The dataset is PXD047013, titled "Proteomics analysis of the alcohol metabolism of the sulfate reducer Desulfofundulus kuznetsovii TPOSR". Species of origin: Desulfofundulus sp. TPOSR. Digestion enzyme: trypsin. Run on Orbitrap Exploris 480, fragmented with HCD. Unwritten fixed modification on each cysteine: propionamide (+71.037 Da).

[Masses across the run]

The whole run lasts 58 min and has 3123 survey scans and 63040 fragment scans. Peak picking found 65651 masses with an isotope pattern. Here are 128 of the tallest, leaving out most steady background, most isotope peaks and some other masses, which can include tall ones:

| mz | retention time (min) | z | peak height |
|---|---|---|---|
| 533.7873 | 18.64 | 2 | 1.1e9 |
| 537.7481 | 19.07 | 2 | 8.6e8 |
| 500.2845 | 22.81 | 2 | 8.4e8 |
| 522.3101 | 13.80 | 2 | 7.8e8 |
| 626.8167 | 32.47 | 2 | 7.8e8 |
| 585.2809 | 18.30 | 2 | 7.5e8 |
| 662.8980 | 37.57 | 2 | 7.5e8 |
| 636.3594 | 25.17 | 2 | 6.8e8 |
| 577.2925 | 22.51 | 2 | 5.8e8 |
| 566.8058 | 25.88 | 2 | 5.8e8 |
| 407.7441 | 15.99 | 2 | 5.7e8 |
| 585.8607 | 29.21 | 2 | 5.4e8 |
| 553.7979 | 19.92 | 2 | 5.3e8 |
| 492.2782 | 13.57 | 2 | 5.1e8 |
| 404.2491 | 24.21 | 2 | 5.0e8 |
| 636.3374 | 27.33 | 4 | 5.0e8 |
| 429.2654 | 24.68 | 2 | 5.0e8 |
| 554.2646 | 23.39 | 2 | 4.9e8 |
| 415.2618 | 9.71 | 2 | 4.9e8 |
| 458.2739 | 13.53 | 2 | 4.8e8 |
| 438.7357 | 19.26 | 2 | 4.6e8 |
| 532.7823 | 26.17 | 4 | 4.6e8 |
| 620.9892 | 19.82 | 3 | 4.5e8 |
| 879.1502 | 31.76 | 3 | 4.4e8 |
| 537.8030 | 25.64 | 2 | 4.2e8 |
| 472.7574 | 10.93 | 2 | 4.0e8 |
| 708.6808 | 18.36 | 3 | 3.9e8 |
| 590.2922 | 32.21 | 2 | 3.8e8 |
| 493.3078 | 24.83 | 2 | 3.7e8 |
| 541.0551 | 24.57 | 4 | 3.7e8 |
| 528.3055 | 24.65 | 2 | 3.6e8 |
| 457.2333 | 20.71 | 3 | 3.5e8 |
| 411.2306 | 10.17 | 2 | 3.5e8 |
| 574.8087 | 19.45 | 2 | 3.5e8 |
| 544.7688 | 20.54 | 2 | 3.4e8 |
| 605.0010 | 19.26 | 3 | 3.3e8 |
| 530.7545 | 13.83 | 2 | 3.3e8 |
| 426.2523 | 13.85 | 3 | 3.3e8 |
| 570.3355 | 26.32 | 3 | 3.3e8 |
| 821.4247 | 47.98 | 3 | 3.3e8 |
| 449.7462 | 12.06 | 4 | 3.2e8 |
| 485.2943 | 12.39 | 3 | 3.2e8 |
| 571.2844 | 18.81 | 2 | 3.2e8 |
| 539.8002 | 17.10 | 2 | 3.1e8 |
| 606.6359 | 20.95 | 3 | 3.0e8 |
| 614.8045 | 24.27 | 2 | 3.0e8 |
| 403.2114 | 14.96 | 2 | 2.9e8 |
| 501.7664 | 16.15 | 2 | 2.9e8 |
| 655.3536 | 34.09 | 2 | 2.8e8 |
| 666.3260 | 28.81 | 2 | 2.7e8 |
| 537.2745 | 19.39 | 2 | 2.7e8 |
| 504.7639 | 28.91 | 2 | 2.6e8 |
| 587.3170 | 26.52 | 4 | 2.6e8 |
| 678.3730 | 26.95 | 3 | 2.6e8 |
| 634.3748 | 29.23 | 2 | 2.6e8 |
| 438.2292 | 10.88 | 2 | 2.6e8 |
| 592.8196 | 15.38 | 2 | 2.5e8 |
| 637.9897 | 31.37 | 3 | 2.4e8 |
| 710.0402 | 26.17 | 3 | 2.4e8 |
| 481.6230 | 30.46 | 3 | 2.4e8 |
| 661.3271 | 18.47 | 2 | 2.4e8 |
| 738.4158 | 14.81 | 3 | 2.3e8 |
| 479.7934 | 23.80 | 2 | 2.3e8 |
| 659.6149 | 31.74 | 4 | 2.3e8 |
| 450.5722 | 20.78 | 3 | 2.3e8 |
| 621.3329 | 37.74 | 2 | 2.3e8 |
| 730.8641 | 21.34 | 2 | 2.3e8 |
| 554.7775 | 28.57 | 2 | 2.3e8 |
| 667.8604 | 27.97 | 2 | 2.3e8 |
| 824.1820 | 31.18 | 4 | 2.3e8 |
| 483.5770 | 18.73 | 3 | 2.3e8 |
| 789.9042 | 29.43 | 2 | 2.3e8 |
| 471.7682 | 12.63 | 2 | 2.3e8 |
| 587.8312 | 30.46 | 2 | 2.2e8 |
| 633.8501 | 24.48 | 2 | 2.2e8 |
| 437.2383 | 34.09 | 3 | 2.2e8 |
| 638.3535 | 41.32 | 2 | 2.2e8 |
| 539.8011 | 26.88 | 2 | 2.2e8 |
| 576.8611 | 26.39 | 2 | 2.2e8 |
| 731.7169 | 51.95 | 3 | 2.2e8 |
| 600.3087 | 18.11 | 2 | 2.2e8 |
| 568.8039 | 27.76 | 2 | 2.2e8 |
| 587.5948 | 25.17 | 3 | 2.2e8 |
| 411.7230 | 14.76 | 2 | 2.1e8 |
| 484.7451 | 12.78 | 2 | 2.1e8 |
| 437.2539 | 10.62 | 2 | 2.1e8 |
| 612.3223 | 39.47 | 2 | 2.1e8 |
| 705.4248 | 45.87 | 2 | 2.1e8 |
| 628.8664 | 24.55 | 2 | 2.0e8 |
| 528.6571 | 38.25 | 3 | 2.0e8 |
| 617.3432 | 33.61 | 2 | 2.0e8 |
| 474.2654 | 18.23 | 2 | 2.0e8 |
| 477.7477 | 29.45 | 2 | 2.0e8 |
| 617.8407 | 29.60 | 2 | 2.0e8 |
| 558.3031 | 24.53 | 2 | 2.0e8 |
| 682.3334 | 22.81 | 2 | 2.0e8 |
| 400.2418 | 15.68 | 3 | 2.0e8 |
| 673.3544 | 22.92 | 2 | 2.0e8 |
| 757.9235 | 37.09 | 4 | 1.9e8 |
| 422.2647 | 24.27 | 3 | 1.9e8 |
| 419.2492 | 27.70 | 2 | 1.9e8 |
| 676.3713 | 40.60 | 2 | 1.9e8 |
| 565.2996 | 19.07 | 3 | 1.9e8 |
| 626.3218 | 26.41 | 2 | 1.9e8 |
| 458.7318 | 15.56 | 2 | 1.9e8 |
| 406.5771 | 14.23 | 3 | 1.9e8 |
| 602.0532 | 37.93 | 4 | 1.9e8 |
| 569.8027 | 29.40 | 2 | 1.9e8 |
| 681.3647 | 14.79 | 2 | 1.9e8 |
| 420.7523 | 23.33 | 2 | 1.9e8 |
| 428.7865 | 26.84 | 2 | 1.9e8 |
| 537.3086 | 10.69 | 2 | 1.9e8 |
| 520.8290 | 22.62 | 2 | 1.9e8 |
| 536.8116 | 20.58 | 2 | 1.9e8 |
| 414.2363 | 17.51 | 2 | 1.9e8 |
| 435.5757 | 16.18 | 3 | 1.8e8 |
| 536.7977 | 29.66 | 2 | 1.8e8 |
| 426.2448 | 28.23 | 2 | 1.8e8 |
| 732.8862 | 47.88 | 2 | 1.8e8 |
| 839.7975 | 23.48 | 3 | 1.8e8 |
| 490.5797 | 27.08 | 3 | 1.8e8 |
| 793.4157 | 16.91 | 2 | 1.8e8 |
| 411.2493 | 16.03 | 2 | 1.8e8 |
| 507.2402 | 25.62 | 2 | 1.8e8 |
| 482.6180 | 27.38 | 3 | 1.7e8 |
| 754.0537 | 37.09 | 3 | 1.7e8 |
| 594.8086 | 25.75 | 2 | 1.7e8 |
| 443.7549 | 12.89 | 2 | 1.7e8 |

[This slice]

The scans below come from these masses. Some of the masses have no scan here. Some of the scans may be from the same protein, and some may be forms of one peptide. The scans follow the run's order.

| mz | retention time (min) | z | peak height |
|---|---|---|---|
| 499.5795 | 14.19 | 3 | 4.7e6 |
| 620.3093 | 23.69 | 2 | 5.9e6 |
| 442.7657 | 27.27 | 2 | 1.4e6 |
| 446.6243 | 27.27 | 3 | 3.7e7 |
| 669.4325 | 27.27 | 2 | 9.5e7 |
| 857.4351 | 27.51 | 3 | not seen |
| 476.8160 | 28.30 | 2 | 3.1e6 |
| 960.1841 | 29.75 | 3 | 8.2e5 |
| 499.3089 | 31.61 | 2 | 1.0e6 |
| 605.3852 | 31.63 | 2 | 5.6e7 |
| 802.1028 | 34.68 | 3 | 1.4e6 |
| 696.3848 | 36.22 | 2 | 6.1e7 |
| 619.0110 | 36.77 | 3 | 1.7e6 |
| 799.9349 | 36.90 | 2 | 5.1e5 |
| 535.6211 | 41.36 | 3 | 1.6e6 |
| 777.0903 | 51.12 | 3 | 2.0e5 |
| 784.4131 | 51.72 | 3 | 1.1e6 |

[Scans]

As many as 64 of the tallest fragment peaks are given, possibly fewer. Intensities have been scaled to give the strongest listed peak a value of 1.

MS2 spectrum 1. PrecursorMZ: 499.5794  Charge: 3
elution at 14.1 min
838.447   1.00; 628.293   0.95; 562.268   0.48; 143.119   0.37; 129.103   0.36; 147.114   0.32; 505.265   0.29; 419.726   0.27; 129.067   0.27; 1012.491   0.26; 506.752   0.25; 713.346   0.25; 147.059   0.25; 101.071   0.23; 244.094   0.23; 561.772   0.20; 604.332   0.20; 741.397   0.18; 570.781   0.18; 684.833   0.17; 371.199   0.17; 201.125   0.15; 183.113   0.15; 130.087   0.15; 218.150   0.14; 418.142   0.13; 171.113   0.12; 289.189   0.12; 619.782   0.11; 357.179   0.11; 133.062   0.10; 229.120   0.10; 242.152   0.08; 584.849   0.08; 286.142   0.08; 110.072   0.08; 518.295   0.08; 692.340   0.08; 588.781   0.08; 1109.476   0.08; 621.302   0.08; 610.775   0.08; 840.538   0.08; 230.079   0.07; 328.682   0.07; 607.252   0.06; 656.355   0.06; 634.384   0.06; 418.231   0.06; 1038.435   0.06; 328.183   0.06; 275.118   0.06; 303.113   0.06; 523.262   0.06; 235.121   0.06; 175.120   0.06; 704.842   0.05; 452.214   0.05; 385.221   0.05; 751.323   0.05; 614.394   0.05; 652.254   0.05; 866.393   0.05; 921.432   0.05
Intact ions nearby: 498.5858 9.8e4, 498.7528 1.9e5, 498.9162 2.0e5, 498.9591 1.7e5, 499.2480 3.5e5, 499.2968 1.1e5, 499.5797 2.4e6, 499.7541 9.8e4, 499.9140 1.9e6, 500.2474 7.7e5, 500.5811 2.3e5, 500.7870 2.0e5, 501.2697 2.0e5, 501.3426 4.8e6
Peptide candidates:
  AGLDQCPHVSEAAK	0.99
Protein: CO-methylating acetyl-CoA synthase corrinoid iron-sulfur protein large subunit (SAMN02745219_00979, A0A1M6DNA6, Desulfofundulus thermosubterraneus)
Ion assignments: y8 (838.45), y11^2 (628.29), y10-NH3^2 (562.27), internal GL-CO (143.12), y1-H2O (129.10), y1 (147.11), y5 (505.27), y8^2 (419.73), b2 (129.07), y9 (1012.49), y9^2 (506.75), y13^2 (713.35), a2 (101.07), internal DQ (244.09), y10-H2O^2 (561.77), y6 (604.33), y7 (741.40), y10^2 (570.78), y12^2 (684.83), y7^2 (371.20), y2-NH3 (201.13), y1-NH3 (130.09), y2 (218.15), internal DQC (418.14), internal GL (171.11), y3 (289.19), y11-NH3^2 (619.78), b4 (357.18), internal LD (229.12), b3 (242.15), internal GLD (286.14), immonium H (110.07), internal PHVSEA (621.30), y4 (418.23), internal QC-CO (275.12), internal QC (303.11), internal PH (235.12), y13-NH3^2 (704.84)

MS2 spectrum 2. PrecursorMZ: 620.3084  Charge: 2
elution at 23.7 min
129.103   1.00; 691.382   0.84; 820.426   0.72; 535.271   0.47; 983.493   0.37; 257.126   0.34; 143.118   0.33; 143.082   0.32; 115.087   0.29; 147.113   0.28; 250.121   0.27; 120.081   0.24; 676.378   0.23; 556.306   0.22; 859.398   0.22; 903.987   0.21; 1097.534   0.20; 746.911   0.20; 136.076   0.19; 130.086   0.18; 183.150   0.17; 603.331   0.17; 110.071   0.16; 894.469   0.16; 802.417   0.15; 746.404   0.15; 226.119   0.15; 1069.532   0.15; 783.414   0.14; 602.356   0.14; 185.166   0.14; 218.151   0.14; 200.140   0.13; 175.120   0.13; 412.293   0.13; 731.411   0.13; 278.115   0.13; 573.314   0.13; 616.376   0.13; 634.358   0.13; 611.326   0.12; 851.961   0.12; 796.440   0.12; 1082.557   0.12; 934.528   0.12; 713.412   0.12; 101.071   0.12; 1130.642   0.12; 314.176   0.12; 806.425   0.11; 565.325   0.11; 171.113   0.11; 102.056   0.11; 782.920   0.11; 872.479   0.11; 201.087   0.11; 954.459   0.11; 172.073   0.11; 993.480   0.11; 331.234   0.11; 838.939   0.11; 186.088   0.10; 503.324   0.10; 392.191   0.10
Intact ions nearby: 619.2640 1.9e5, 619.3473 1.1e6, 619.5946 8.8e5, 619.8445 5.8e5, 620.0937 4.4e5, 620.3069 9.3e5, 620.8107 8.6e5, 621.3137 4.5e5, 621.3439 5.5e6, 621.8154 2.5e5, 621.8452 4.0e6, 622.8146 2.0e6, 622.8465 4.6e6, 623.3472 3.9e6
Peptide candidates:
  AANYEGMTALAK	0.99
Protein: CO-methylating acetyl-CoA synthase corrinoid iron-sulfur protein large subunit (SAMN02745219_00979, A0A1M6DNA6, Desulfofundulus thermosubterraneus)
Ion assignments: y1-H2O (129.10), y7 (691.38), y8 (820.43), y9 (983.49), b3 (257.13), b2 (143.08), a2 (115.09), y1 (147.11), y10 (1097.53), immonium Y (136.08), y1-NH3 (130.09), y8-H2O (802.42), y2 (218.15), y2-H2O (200.14), y6 (634.36), immonium E (102.06), y3 (331.23), y5 (503.32)

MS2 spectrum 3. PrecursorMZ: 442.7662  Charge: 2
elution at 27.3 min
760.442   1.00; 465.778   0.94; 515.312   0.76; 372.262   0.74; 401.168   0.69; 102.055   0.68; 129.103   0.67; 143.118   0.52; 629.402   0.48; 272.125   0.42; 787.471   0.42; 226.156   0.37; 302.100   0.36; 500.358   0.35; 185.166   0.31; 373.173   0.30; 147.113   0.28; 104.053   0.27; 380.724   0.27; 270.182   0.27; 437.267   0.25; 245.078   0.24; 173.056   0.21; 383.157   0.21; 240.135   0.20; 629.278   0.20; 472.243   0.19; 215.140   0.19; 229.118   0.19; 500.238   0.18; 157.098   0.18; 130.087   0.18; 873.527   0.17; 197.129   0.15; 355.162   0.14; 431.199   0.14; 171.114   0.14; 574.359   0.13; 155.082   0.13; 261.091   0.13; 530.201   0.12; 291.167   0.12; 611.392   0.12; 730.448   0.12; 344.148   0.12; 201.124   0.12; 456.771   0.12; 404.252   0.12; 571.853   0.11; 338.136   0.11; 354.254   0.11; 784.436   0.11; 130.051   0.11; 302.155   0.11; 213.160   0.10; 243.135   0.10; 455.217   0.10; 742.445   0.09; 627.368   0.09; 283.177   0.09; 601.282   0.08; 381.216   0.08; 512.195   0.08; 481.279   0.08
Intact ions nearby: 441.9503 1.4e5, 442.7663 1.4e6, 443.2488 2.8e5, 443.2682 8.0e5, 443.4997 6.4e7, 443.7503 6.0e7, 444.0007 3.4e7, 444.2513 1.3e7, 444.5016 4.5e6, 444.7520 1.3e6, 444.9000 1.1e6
Peptide candidates:
  PGGVAVLSGK	0.90
Protein: CO-methylating acetyl-CoA synthase corrinoid iron-sulfur protein large subunit (SAMN02745219_00979, A0A1M6DNA6, Desulfofundulus thermosubterraneus)
Ion assignments: y1-H2O (129.10), y9 (787.47), y1 (147.11), y1-NH3 (130.09), y6 (574.36), b2 (155.08), y3 (291.17), y8 (730.45), y4 (404.25), b6 (481.28)

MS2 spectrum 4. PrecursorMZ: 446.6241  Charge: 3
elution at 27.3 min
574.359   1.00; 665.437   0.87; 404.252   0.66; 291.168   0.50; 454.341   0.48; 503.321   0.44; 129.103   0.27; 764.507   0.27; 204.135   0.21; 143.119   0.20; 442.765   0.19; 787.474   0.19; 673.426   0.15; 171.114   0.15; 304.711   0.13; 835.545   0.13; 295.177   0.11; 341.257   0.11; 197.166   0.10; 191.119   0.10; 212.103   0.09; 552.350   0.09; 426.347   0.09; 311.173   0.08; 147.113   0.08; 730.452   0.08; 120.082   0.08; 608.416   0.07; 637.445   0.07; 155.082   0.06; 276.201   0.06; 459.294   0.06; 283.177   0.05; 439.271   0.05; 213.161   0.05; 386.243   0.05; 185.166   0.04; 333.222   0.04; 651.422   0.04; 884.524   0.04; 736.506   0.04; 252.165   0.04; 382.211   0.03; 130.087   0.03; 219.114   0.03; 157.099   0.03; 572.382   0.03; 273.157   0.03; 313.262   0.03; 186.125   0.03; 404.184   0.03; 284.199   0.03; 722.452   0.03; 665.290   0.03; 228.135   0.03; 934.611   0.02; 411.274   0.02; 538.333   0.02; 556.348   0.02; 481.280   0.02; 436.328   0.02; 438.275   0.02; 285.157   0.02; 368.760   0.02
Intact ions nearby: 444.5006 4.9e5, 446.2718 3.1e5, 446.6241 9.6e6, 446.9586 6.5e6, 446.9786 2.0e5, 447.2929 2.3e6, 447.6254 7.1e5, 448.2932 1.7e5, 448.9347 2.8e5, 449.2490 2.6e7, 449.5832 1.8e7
Relative to scan 3, this peptide measures about 453.33 Da heavier. The two peak together, so the shorter may have broken off the longer in the ion source. Shared peaks include scan 3's y1, y3, y4, y6, y8 and y9. Moved by the same mass: scan 3's b2 to 608.42 (b6 here), b6 to 934.61 (b10 here).
Peptide candidates:
  KVIIPGGVAVLSGK	0.99
Protein: CO-methylating acetyl-CoA synthase corrinoid iron-sulfur protein large subunit (SAMN02745219_00979, A0A1M6DNA6, Desulfofundulus thermosubterraneus)
Ion assignments: y6 (574.36), b7 (665.44), y4 (404.25), y3 (291.17), b4 (454.34), y5 (503.32), y1-H2O (129.10), b8 (764.51), y2 (204.14), internal VA-CO (143.12), y10^2 (442.77), y9 (787.47), y7 (673.43), internal VA (171.11), b6^2 (304.71), b9 (835.55), b3 (341.26), internal PGG (212.10), a4 (426.35), internal PGGV (311.17), y1 (147.11), y8 (730.45), b6 (608.42), a7 (637.45), internal PG (155.08), b5^2 (276.20), b10-NH3^2 (459.29), internal VI (213.16), y4-H2O (386.24), internal VI-CO (185.17), b7^2 (333.22), y10 (884.52), y5^2 (252.17), internal PGGVA (382.21), y1-NH3 (130.09), internal GV (157.10), y3-H2O (273.16), a3 (313.26), y2-H2O (186.13), internal AVL (284.20), internal GVA (228.14), b10 (934.61), y6-H2O (556.35), internal PGGVAV (481.28), b4-H2O (436.33), internal GGVA (285.16)

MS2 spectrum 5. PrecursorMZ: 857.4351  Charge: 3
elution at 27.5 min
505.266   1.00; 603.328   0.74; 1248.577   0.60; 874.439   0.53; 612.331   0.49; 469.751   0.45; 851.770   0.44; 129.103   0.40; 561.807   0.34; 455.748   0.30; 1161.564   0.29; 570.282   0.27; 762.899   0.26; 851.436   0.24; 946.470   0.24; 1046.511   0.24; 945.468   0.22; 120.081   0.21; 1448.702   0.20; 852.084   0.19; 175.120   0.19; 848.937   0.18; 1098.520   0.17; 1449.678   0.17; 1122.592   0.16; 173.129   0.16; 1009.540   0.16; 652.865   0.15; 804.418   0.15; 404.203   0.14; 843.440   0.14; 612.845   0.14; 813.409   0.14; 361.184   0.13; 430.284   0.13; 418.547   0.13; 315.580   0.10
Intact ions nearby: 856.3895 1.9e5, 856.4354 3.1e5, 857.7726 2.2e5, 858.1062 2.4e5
Peptide candidates:
  RFEHPTGIAITVSDTAGEEEIAAR	0.90
Protein: CO-methylating acetyl-CoA synthase corrinoid iron-sulfur protein large subunit (SAMN02745219_00979, A0A1M6DNA6, Desulfofundulus thermosubterraneus)
Ion assignments: b9^2 (505.27), b11-H2O^2 (603.33), y12 (1248.58), y8 (874.44), b11^2 (612.33), b8^2 (469.75), precursor-NH3^3 (851.77), b10^2 (561.81), y11 (1161.56), b4 (570.28), b14^2 (762.90), precursor-H2O^3 (851.44), y9 isotope (946.47), y10 (1046.51), y9 (945.47), immonium F (120.08), y14 (1448.70), y1 (175.12), b16^2 (848.94), b10 (1122.59), b9 (1009.54), b12-H2O^2 (652.87), b15-H2O^2 (804.42), b7-H2O^2 (404.20), b15^2 (813.41), y4 (430.28)

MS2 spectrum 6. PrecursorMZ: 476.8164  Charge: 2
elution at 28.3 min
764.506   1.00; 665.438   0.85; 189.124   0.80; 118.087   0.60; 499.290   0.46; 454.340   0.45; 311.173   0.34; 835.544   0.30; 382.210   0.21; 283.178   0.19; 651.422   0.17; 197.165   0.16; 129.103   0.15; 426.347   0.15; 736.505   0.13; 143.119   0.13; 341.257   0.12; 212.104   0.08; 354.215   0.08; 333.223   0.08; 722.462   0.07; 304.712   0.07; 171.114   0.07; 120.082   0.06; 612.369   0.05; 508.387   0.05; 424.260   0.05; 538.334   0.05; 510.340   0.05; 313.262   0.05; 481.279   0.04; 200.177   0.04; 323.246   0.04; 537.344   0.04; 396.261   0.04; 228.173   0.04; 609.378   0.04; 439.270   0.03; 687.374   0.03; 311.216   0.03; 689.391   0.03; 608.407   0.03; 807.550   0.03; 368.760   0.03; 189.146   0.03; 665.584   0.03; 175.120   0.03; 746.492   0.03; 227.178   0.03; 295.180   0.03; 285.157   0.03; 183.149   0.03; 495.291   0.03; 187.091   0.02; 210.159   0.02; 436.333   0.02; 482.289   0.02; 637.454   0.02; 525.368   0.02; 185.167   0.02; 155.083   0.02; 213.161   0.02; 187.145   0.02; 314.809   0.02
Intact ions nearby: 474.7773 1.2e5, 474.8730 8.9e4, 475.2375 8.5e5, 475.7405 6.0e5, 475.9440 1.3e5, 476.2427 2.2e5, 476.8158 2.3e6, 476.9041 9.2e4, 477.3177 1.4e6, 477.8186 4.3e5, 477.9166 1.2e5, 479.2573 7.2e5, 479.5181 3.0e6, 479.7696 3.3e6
Against scan 4, the neutral mass is about 385.23 Da lighter. Recurring here: scan 4's b3, b4, b6^2, b7, b7^2, b8 and b9. Moved by the same mass: scan 4's y5 to 118.09 (y1 here), y6 to 189.12 (y2 here), y10 to 499.29 (y6 here).
Peptide candidates:
  KVIIPGGVAV	0.99
Protein: CO-methylating acetyl-CoA synthase corrinoid iron-sulfur protein large subunit (SAMN02745219_00979, A0A1M6DNA6, Desulfofundulus thermosubterraneus)
Ion assignments: b8 (764.51), b7 (665.44), y2 (189.12), y1 (118.09), y6 (499.29), b4 (454.34), internal PGGV (311.17), b9 (835.54), internal PGGVA (382.21), a4 (426.35), b3 (341.26), internal PGG (212.10), b7^2 (333.22), b6^2 (304.71), y2-H2O (171.11), y7 (612.37), a3 (313.26), a2 (200.18), b3-H2O (323.25), b2 (228.17), a9 (807.55), b8-H2O (746.49), internal II (227.18), internal GGVA (285.16), b2-H2O (210.16), b4-H2O (436.33), internal VI-CO (185.17), internal PG (155.08), internal VI (213.16)

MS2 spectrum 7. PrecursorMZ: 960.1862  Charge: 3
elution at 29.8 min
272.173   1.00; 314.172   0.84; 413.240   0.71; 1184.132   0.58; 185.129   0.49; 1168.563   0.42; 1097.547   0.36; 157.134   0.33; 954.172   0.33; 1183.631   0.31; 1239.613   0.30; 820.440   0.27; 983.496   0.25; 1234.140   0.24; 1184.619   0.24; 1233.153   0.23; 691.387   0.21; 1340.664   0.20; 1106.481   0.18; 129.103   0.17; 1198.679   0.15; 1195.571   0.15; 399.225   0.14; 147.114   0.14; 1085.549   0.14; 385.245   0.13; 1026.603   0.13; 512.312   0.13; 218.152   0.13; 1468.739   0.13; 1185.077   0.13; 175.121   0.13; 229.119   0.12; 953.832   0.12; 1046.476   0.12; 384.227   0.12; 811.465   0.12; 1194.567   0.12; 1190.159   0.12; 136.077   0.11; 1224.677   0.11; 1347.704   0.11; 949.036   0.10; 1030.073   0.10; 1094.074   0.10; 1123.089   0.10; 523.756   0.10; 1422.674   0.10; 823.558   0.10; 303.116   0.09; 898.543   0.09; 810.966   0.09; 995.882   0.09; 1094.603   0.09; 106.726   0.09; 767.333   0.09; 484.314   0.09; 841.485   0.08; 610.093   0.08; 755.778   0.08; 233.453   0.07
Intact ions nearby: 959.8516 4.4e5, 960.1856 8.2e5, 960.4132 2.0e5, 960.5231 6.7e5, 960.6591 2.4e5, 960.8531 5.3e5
Peptide candidates:
  ALEVVGSKKPLLCGATAANYEGMTALAK at M+1	0.90
Protein: CO-methylating acetyl-CoA synthase corrinoid iron-sulfur protein large subunit (SAMN02745219_00979, A0A1M6DNA6, Desulfofundulus thermosubterraneus)
Ion assignments: b3 (314.17), b4 (413.24), y23^2 isotope (1184.13), b2 (185.13), y11 (1168.56), y10 (1097.55), a2 (157.13), precursor-NH3^3 (954.17), y23^2 (1183.63), y12 (1239.61), y8 (820.44), y9 (983.50), y24^2 (1233.15), y7 (691.39), y13 (1340.66), y1-H2O (129.10), y1 (147.11), b21-NH3^2 (1085.55), y4-NH3 (385.25), b5 (512.31), y2 (218.15), y15 (1468.74), internal EV (229.12), precursor-H2O^3 (953.83), b8-NH3^2 (384.23), b16-NH3^2 (811.47), immonium Y (136.08), b21^2 (1094.07), internal CGA (303.12), b16-H2O^2 (810.97), a5 (484.31)

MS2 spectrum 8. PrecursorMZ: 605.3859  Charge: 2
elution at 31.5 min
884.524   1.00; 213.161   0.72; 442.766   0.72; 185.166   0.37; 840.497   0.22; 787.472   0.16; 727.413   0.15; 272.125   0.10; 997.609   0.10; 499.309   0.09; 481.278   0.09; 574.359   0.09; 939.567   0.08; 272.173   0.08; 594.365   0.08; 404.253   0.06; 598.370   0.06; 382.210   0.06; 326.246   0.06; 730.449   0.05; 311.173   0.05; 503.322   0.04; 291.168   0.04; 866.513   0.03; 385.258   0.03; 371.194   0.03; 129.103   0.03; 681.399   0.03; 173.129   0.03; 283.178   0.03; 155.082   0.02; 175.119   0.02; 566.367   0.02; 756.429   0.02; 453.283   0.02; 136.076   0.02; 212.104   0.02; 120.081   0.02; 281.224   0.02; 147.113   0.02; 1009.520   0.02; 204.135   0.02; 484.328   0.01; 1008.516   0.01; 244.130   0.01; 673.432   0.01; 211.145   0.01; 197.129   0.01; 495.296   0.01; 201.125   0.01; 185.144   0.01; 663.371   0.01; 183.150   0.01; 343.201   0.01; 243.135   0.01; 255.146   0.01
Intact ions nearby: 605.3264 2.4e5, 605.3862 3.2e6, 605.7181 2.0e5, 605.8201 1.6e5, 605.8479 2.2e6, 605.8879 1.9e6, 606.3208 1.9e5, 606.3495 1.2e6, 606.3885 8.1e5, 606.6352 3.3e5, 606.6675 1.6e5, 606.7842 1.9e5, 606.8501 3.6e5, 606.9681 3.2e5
Compared with scan 4, this peptide measures about 128.09 Da lighter. Recurring here: scan 4's y4, y5, y6, y7, y8, y9, y10 and y10^2. Moved by the same mass: scan 4's b3 to 213.16 (b2 here), b4 to 326.25 (b3 here).
Peptide candidates:
  VIIPGGVAVLSGK	0.99
Protein: CO-methylating acetyl-CoA synthase corrinoid iron-sulfur protein large subunit (SAMN02745219_00979, A0A1M6DNA6, Desulfofundulus thermosubterraneus)
Ion assignments: y10 (884.52), b2 (213.16), y10^2 (442.77), a2 (185.17), y9 (787.47), y11 (997.61), y11^2 (499.31), internal PGGVAV (481.28), y6 (574.36), y4 (404.25), internal PGGVA (382.21), b3 (326.25), y8 (730.45), internal PGGV (311.17), y5 (503.32), y3 (291.17), y10-H2O (866.51), y1-H2O (129.10), internal LS-CO (173.13), internal PG (155.08), internal PGG (212.10), y1 (147.11), y2 (204.14), y7 (673.43), internal IP (211.15), internal LS (201.13), internal IP-CO (183.15)
Likely also present: GDVLVENVIPR/2 at m/z 605.85, with y1 (175.12), b3 (272.13), y2 (272.17), y3 (385.26), y4 (484.33), y5 (598.37), y6 (727.41), y8 (939.57)

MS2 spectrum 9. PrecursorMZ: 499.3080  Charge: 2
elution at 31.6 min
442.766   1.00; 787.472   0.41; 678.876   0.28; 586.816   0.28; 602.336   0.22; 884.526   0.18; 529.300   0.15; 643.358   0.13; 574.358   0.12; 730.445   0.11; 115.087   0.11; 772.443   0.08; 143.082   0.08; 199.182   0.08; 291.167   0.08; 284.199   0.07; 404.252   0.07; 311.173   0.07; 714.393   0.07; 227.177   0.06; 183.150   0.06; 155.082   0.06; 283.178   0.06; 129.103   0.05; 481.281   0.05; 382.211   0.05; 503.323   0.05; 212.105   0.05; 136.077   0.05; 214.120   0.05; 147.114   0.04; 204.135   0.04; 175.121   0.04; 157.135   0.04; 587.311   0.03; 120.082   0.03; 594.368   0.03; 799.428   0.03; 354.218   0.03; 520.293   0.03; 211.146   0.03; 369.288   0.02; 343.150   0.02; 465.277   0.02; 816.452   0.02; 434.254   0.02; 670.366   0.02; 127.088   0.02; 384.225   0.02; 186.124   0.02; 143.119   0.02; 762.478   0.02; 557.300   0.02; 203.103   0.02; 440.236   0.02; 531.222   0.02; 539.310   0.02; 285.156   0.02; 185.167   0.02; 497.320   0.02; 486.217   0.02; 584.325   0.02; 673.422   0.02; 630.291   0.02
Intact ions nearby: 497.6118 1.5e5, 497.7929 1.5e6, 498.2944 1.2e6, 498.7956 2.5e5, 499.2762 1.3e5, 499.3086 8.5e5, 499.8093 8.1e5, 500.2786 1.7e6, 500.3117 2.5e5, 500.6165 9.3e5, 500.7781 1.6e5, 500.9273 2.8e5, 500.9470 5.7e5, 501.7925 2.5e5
Against scan 3, this peptide measures about 113.08 Da heavier. Shared peaks include that scan's y1, y3, y4, y6, y8 and y9. Moved by the same mass: that scan's b6 to 594.37 (b7 here).
Peptide candidates:
  IPGGVAVLSGK	0.99
Protein: CO-methylating acetyl-CoA synthase corrinoid iron-sulfur protein large subunit (SAMN02745219_00979, A0A1M6DNA6, Desulfofundulus thermosubterraneus)
Ion assignments: y10^2 (442.77), y9 (787.47), y10 (884.53), y6 (574.36), y8 (730.45), y3 (291.17), internal AVL (284.20), y4 (404.25), internal PGGV (311.17), a2 (183.15), internal PG (155.08), y1-H2O (129.10), internal PGGVAV (481.28), internal PGGVA (382.21), y5 (503.32), internal PGG (212.11), internal GGV (214.12), y1 (147.11), y2 (204.14), b7 (594.37), b2 (211.15), y10-NH3^2 (434.25), internal PG-CO (127.09), y2-H2O (186.12), internal GGVA (285.16), y7 (673.42)

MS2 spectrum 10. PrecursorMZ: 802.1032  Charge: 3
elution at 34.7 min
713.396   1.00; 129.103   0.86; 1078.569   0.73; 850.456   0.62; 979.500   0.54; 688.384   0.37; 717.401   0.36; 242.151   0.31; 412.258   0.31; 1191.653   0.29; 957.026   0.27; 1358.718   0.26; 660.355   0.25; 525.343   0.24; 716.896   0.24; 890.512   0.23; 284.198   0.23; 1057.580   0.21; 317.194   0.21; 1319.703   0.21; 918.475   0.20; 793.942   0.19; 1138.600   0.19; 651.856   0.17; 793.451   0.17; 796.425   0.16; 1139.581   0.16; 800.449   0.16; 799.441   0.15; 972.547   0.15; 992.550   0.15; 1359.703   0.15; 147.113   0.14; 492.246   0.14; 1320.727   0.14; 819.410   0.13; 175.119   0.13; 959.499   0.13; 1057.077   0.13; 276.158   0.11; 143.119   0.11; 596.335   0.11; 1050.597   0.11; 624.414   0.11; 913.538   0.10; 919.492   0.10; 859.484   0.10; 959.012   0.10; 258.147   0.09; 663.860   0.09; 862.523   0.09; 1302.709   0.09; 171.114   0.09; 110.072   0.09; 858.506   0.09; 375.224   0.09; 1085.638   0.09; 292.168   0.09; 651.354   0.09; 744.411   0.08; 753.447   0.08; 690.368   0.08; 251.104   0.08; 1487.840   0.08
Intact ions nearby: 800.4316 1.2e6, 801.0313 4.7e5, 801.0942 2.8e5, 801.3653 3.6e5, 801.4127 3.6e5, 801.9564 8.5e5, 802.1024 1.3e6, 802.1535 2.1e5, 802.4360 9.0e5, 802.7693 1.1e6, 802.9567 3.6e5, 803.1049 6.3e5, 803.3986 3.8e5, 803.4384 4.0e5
Peptide candidates:
  KYEAPM(ox)VVKGAD(me)LNGLAELVEK	0.70
  KYEAPM(ox)VVK(me)GADLNGLAELVEK	0.15
The site of the modification is ambiguous.
Protein: CO-methylating acetyl-CoA synthase corrinoid iron-sulfur protein large subunit (SAMN02745219_00979, A0A1M6DNA6, Desulfofundulus thermosubterraneus)
Ion assignments for the first candidate: y1-H2O (129.10), b16-NH3^2 (850.46), y6 (688.38), b13^2 isotope (717.40), internal GLA (242.15), y18^2 (957.03), b12^2 (660.36), b13^2 (716.90), y20^2 isotope (1057.58), y21^2 (1138.60), precursor-NH3^3 (796.43), y9 (972.55), y19^2 (992.55), y1 (147.11), b4 (492.25), y20^2 (1057.08), y2 (276.16), b18^2 (959.01), y2-H2O (258.15), y8 (858.51), y3 (375.22), y10 (1085.64), b2 (292.17)

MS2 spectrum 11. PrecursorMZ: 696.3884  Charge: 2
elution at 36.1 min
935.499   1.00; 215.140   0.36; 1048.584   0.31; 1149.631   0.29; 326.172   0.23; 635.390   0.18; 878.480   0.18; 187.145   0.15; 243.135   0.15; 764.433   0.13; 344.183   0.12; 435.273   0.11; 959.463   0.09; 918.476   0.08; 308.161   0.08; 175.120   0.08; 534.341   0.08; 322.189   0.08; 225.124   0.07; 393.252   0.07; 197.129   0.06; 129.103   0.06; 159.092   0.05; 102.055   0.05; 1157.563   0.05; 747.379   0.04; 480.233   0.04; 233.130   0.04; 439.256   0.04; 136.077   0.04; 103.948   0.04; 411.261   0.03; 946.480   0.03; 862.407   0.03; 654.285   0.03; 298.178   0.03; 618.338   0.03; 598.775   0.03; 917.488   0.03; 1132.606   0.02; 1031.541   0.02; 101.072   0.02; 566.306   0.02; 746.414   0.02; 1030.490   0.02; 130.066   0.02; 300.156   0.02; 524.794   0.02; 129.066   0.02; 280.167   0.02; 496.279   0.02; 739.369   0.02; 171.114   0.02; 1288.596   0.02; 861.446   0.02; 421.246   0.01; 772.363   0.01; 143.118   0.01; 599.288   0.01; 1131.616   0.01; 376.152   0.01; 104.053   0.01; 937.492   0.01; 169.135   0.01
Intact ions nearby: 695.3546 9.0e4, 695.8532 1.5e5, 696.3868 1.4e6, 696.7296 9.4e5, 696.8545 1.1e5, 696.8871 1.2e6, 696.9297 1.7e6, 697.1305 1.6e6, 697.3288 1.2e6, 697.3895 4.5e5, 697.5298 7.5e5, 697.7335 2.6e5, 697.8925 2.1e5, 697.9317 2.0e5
Peptide candidates:
  ELTLGNETVLFR	0.90
Protein: CO-methylating acetyl-CoA synthase corrinoid iron-sulfur protein large subunit (SAMN02745219_00979, A0A1M6DNA6, Desulfofundulus thermosubterraneus)
Ion assignments: y8 (935.50), a2 (215.14), y9 (1048.58), y10 (1149.63), b3-H2O (326.17), y5 (635.39), y7 (878.48), b2 (243.14), y6 (764.43), b3 (344.18), y3 (435.27), y8-NH3 (918.48), y1 (175.12), y4 (534.34), y2 (322.19), b2-H2O (225.12), a1 (102.06), b4-H2O (439.26), y8-H2O (917.49), y10-NH3 (1132.61), y9^2 (524.79), b5-H2O (496.28), b7-H2O (739.37), internal LG (171.11), y7-NH3 (861.45), internal LG-CO (143.12), y10-H2O (1131.62)

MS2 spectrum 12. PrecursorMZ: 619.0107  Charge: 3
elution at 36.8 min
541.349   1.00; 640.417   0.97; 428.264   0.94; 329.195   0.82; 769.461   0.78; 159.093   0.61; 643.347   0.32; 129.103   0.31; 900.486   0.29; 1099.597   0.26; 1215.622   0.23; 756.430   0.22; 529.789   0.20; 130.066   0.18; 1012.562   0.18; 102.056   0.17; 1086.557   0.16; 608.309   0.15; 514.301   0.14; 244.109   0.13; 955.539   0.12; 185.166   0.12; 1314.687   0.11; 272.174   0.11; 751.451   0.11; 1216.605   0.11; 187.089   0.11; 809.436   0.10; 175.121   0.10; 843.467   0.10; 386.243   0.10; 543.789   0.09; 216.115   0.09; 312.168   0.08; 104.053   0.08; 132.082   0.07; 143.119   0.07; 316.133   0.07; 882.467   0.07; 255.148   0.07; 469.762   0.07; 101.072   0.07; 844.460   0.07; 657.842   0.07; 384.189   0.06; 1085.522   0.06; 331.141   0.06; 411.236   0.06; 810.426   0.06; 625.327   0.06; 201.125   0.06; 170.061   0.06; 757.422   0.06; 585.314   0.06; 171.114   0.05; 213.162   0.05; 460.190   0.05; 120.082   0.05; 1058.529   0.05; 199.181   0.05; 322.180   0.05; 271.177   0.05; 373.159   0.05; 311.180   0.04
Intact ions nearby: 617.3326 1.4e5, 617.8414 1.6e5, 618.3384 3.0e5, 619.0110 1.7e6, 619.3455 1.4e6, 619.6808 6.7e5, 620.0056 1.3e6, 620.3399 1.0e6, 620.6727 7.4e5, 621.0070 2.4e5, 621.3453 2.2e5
Peptide candidates:
  SGKLQELSGWEVLVGPR	0.99
Protein: CO-methylating acetyl-CoA synthase corrinoid iron-sulfur protein large subunit (SAMN02745219_00979, A0A1M6DNA6, Desulfofundulus thermosubterraneus)
Ion assignments: y5 (541.35), y6 (640.42), y4 (428.26), y3 (329.20), y7 (769.46), immonium W (159.09), b6 (643.35), b9 (900.49), y10 (1099.60), b11 (1215.62), b7 (756.43), y9 (1012.56), immonium E (102.06), b10 (1086.56), b11^2 (608.31), b5 (514.30), internal GW (244.11), y8 (955.54), internal VL-CO (185.17), b12 (1314.69), y2 (272.17), y7-H2O (751.45), y1 (175.12), b8 (843.47), b4 (386.24), b10^2 (543.79), internal GW-CO (216.12), y3-NH3 (312.17), internal WE (316.13), b9-H2O (882.47), b3-H2O (255.15), y8-NH3^2 (469.76), immonium Q (101.07), b12^2 (657.84), internal SGW (331.14), y4-NH3 (411.24), b6-H2O (625.33), internal LS (201.13), internal VL (213.16), b6^2 (322.18), y5^2 (271.18)

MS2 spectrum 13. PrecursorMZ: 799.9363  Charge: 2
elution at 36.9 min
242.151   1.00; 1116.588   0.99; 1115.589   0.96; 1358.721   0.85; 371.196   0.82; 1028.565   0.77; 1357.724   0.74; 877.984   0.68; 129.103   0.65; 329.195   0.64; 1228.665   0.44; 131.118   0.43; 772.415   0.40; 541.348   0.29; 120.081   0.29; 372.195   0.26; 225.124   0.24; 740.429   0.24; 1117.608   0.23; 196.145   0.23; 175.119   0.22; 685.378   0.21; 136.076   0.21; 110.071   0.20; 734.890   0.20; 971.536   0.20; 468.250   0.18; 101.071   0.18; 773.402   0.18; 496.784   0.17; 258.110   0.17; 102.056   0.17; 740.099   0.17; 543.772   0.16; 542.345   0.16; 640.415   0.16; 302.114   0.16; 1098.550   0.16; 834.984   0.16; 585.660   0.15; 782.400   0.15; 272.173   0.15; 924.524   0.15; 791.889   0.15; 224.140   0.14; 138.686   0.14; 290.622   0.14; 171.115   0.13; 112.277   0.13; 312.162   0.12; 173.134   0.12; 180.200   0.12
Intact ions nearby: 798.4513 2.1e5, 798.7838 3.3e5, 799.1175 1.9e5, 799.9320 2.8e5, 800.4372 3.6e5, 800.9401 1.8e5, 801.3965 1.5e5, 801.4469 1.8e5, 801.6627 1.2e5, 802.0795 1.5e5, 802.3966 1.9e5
Against scan 12, the neutral mass is about 256.15 Da lighter. The peaks in common include scan 12's y1, y2, y3, y5 and y6.
Peptide candidates:
  LQELSGW(ox)EVLVGPR	0.75
Protein: CO-methylating acetyl-CoA synthase corrinoid iron-sulfur protein large subunit (SAMN02745219_00979, A0A1M6DNA6, Desulfofundulus thermosubterraneus), if the peptide is right
Ion assignments: b2 (242.15), y10 isotope (1116.59), y10 (1115.59), y12 isotope (1358.72), b3 (371.20), y9 (1028.57), y12 (1357.72), y3 (329.20), y11 (1228.67), y5 (541.35), b2-NH3 (225.12), y1 (175.12), y8 (971.54), immonium Q (101.07), internal QE (258.11), immonium E (102.06), y6 (640.42), y10-NH3 (1098.55), y2 (272.17), b2-H2O (224.14), y3-NH3 (312.16)

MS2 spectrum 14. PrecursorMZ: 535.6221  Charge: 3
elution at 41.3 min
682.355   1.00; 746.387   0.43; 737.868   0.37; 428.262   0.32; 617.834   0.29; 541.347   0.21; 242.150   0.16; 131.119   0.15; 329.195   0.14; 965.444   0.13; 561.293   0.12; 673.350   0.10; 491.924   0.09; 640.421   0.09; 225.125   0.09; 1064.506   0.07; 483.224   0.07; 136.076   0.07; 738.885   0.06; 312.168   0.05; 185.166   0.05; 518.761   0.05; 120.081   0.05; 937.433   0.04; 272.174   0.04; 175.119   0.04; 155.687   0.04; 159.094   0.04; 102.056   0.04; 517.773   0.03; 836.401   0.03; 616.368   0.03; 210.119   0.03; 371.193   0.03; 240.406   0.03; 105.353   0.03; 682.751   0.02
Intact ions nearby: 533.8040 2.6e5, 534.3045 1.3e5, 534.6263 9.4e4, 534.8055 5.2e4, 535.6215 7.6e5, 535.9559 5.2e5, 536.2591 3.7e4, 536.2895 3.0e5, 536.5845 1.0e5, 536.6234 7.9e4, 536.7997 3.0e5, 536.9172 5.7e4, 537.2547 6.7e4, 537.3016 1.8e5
Relative to scan 12, the neutral mass is about 250.17 Da lighter. The peaks in common include that scan's y1, y2, y3, y4, y5 and y6. Shifted by that mass: that scan's b11 to 965.44 (b8 here), b12 to 1064.51 (b9 here).
Peptide candidates:
  LQELSGWEVLVGPR plus a sodium ion in place of a proton (+21.982 Da), site not determined	0.90
Protein: CO-methylating acetyl-CoA synthase corrinoid iron-sulfur protein large subunit (SAMN02745219_00979, A0A1M6DNA6, Desulfofundulus thermosubterraneus)
Ion assignments: y12^2 (682.36), y13^2 (746.39), y13-NH3^2 (737.87), y4 (428.26), y11^2 (617.83), y5 (541.35), b2 (242.15), y3 (329.20), b8 (965.44), y10^2 (561.29), y12-H2O^2 (673.35), y6 (640.42), b2-NH3 (225.13), b9 (1064.51), y3-NH3 (312.17), y2 (272.17), y1 (175.12), immonium W (159.09), immonium E (102.06), y9^2 (517.77), b3 (371.19)

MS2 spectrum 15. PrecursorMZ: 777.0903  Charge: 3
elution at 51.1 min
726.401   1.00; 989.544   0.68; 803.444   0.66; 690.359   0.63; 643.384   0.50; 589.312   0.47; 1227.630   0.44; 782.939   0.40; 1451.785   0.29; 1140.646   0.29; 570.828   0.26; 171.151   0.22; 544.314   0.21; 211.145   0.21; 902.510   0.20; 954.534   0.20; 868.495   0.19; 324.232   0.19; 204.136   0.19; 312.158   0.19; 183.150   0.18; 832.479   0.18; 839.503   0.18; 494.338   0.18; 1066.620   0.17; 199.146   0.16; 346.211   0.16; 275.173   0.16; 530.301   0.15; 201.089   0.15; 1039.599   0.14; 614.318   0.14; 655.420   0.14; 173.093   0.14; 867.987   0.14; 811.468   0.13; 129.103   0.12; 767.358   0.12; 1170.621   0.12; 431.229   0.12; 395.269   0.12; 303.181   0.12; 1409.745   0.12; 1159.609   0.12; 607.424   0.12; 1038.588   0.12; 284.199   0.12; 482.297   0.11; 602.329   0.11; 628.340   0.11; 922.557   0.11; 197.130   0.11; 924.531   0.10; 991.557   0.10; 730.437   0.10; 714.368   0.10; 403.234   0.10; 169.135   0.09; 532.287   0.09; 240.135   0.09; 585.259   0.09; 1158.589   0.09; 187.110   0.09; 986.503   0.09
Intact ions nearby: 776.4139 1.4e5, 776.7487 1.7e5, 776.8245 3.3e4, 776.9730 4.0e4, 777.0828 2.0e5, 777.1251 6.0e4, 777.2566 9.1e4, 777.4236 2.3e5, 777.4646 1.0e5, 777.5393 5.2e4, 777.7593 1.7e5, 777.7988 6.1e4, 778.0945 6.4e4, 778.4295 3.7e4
Peptide candidates:
  VPGYILPVDTDGISVLTGWAAGK	0.98
Protein: CO-methylating acetyl-CoA synthase corrinoid iron-sulfur protein large subunit (SAMN02745219_00979, A0A1M6DNA6, Desulfofundulus thermosubterraneus)
Ion assignments: y10 (989.54), y8 (803.44), y7 (690.36), b6 (643.38), y6 (589.31), b12 (1227.63), internal PGYIL (544.31), internal LP (211.15), y9 (902.51), b9 (954.53), internal ILP (324.23), y2 (204.14), internal PVD (312.16), internal LP-CO (183.15), b8 (839.50), y4 (346.21), y3 (275.17), b5 (530.30), y1-H2O (129.10), b11 (1170.62), internal PGYI (431.23), b14-H2O (1409.75), b2 (197.13), a2 (169.14), y5 (532.29), internal PVDTDG (585.26), y2-NH3 (187.11)

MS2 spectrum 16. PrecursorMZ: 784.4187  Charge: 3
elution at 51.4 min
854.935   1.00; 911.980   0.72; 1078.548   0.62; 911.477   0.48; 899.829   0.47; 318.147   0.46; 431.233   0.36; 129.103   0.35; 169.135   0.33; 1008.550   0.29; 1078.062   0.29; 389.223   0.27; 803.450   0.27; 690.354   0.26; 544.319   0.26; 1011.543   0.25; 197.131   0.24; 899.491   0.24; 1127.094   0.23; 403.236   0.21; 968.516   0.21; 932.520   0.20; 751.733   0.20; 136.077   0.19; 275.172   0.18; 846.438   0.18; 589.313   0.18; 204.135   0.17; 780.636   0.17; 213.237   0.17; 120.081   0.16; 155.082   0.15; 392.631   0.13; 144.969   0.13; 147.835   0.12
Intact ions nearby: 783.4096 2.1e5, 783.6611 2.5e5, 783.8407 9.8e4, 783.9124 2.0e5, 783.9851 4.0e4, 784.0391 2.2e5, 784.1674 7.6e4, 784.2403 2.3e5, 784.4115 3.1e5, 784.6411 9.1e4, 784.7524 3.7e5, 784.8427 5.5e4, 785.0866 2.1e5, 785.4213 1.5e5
Peptide candidates:
  VPGYILPVDTDGISVLTGWAAGK + a sodium ion in place of a proton (+21.982 Da) (site open)	0.40
Protein: CO-methylating acetyl-CoA synthase corrinoid iron-sulfur protein large subunit (SAMN02745219_00979, A0A1M6DNA6, Desulfofundulus thermosubterraneus), if the peptide is right
Ion assignments: y17^2 (854.94), y18^2 isotope (911.98), y18^2 (911.48), internal PGY (318.15), internal PGYI (431.23), y1-H2O (129.10), a2 (169.14), y21^2 (1078.06), y8 (803.45), y7 (690.35), internal PGYIL (544.32), b2 (197.13), immonium Y (136.08), y3 (275.17), y17-NH3^2 (846.44), y6 (589.31), y2 (204.14)

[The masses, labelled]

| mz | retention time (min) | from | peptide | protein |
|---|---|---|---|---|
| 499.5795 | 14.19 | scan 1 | AGLDQCPHVSEAAK | CO-methylating acetyl-CoA synthase corrinoid iron-sulfur protein large subunit (A0A1M6DNA6) |
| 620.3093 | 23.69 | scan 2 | AANYEGMTALAK | CO-methylating acetyl-CoA synthase corrinoid iron-sulfur protein large subunit (A0A1M6DNA6) |
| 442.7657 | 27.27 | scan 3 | PGGVAVLSGK | CO-methylating acetyl-CoA synthase corrinoid iron-sulfur protein large subunit (A0A1M6DNA6) |
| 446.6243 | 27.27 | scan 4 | KVIIPGGVAVLSGK | CO-methylating acetyl-CoA synthase corrinoid iron-sulfur protein large subunit (A0A1M6DNA6) |
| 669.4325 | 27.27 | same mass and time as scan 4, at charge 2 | KVIIPGGVAVLSGK | CO-methylating acetyl-CoA synthase corrinoid iron-sulfur protein large subunit (A0A1M6DNA6) |
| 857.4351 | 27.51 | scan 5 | RFEHPTGIAITVSDTAGEEEIAAR | CO-methylating acetyl-CoA synthase corrinoid iron-sulfur protein large subunit (A0A1M6DNA6) |
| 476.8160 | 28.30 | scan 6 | KVIIPGGVAV | CO-methylating acetyl-CoA synthase corrinoid iron-sulfur protein large subunit (A0A1M6DNA6) |
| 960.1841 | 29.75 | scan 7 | ALEVVGSKKPLLCGATAANYEGMTALAK at M+1 | CO-methylating acetyl-CoA synthase corrinoid iron-sulfur protein large subunit (A0A1M6DNA6) |
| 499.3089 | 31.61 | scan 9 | IPGGVAVLSGK | CO-methylating acetyl-CoA synthase corrinoid iron-sulfur protein large subunit (A0A1M6DNA6) |
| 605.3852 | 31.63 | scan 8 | VIIPGGVAVLSGK | CO-methylating acetyl-CoA synthase corrinoid iron-sulfur protein large subunit (A0A1M6DNA6) |
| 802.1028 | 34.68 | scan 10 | KYEAPM(ox)VVKGAD(me)LNGLAELVEK (site uncertain) | CO-methylating acetyl-CoA synthase corrinoid iron-sulfur protein large subunit (A0A1M6DNA6) |
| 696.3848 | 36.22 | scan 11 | ELTLGNETVLFR | CO-methylating acetyl-CoA synthase corrinoid iron-sulfur protein large subunit (A0A1M6DNA6) |
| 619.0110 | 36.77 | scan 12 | SGKLQELSGWEVLVGPR | CO-methylating acetyl-CoA synthase corrinoid iron-sulfur protein large subunit (A0A1M6DNA6) |
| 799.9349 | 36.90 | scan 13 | LQELSGW(ox)EVLVGPR (uncertain) | CO-methylating acetyl-CoA synthase corrinoid iron-sulfur protein large subunit (A0A1M6DNA6), if the peptide is right |
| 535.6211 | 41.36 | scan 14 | LQELSGWEVLVGPR + a sodium ion in place of a proton (+21.982 Da) (site open) | CO-methylating acetyl-CoA synthase corrinoid iron-sulfur protein large subunit (A0A1M6DNA6) |
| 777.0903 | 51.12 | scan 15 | VPGYILPVDTDGISVLTGWAAGK | CO-methylating acetyl-CoA synthase corrinoid iron-sulfur protein large subunit (A0A1M6DNA6) |
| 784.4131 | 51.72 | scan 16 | VPGYILPVDTDGISVLTGWAAGK with a sodium ion in place of a proton (+21.982 Da); the site is not settled (only a guess) | CO-methylating acetyl-CoA synthase corrinoid iron-sulfur protein large subunit (A0A1M6DNA6), if the peptide is right |

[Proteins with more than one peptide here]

- Scans 1, 2, 3, 4, 5, 6, 7, 8, 9, 10, 11, 12, 14 and 15: 14 peptides of CO-methylating acetyl-CoA synthase corrinoid iron-sulfur protein large subunit (SAMN02745219_00979, A0A1M6DNA6, Desulfofundulus thermosubterraneus). These scans cover residues 37-50, 72-83, 87-110, 171-220, 358-380 and 403-430 of its 445 residues. Scans 13 and 16 may belong here too.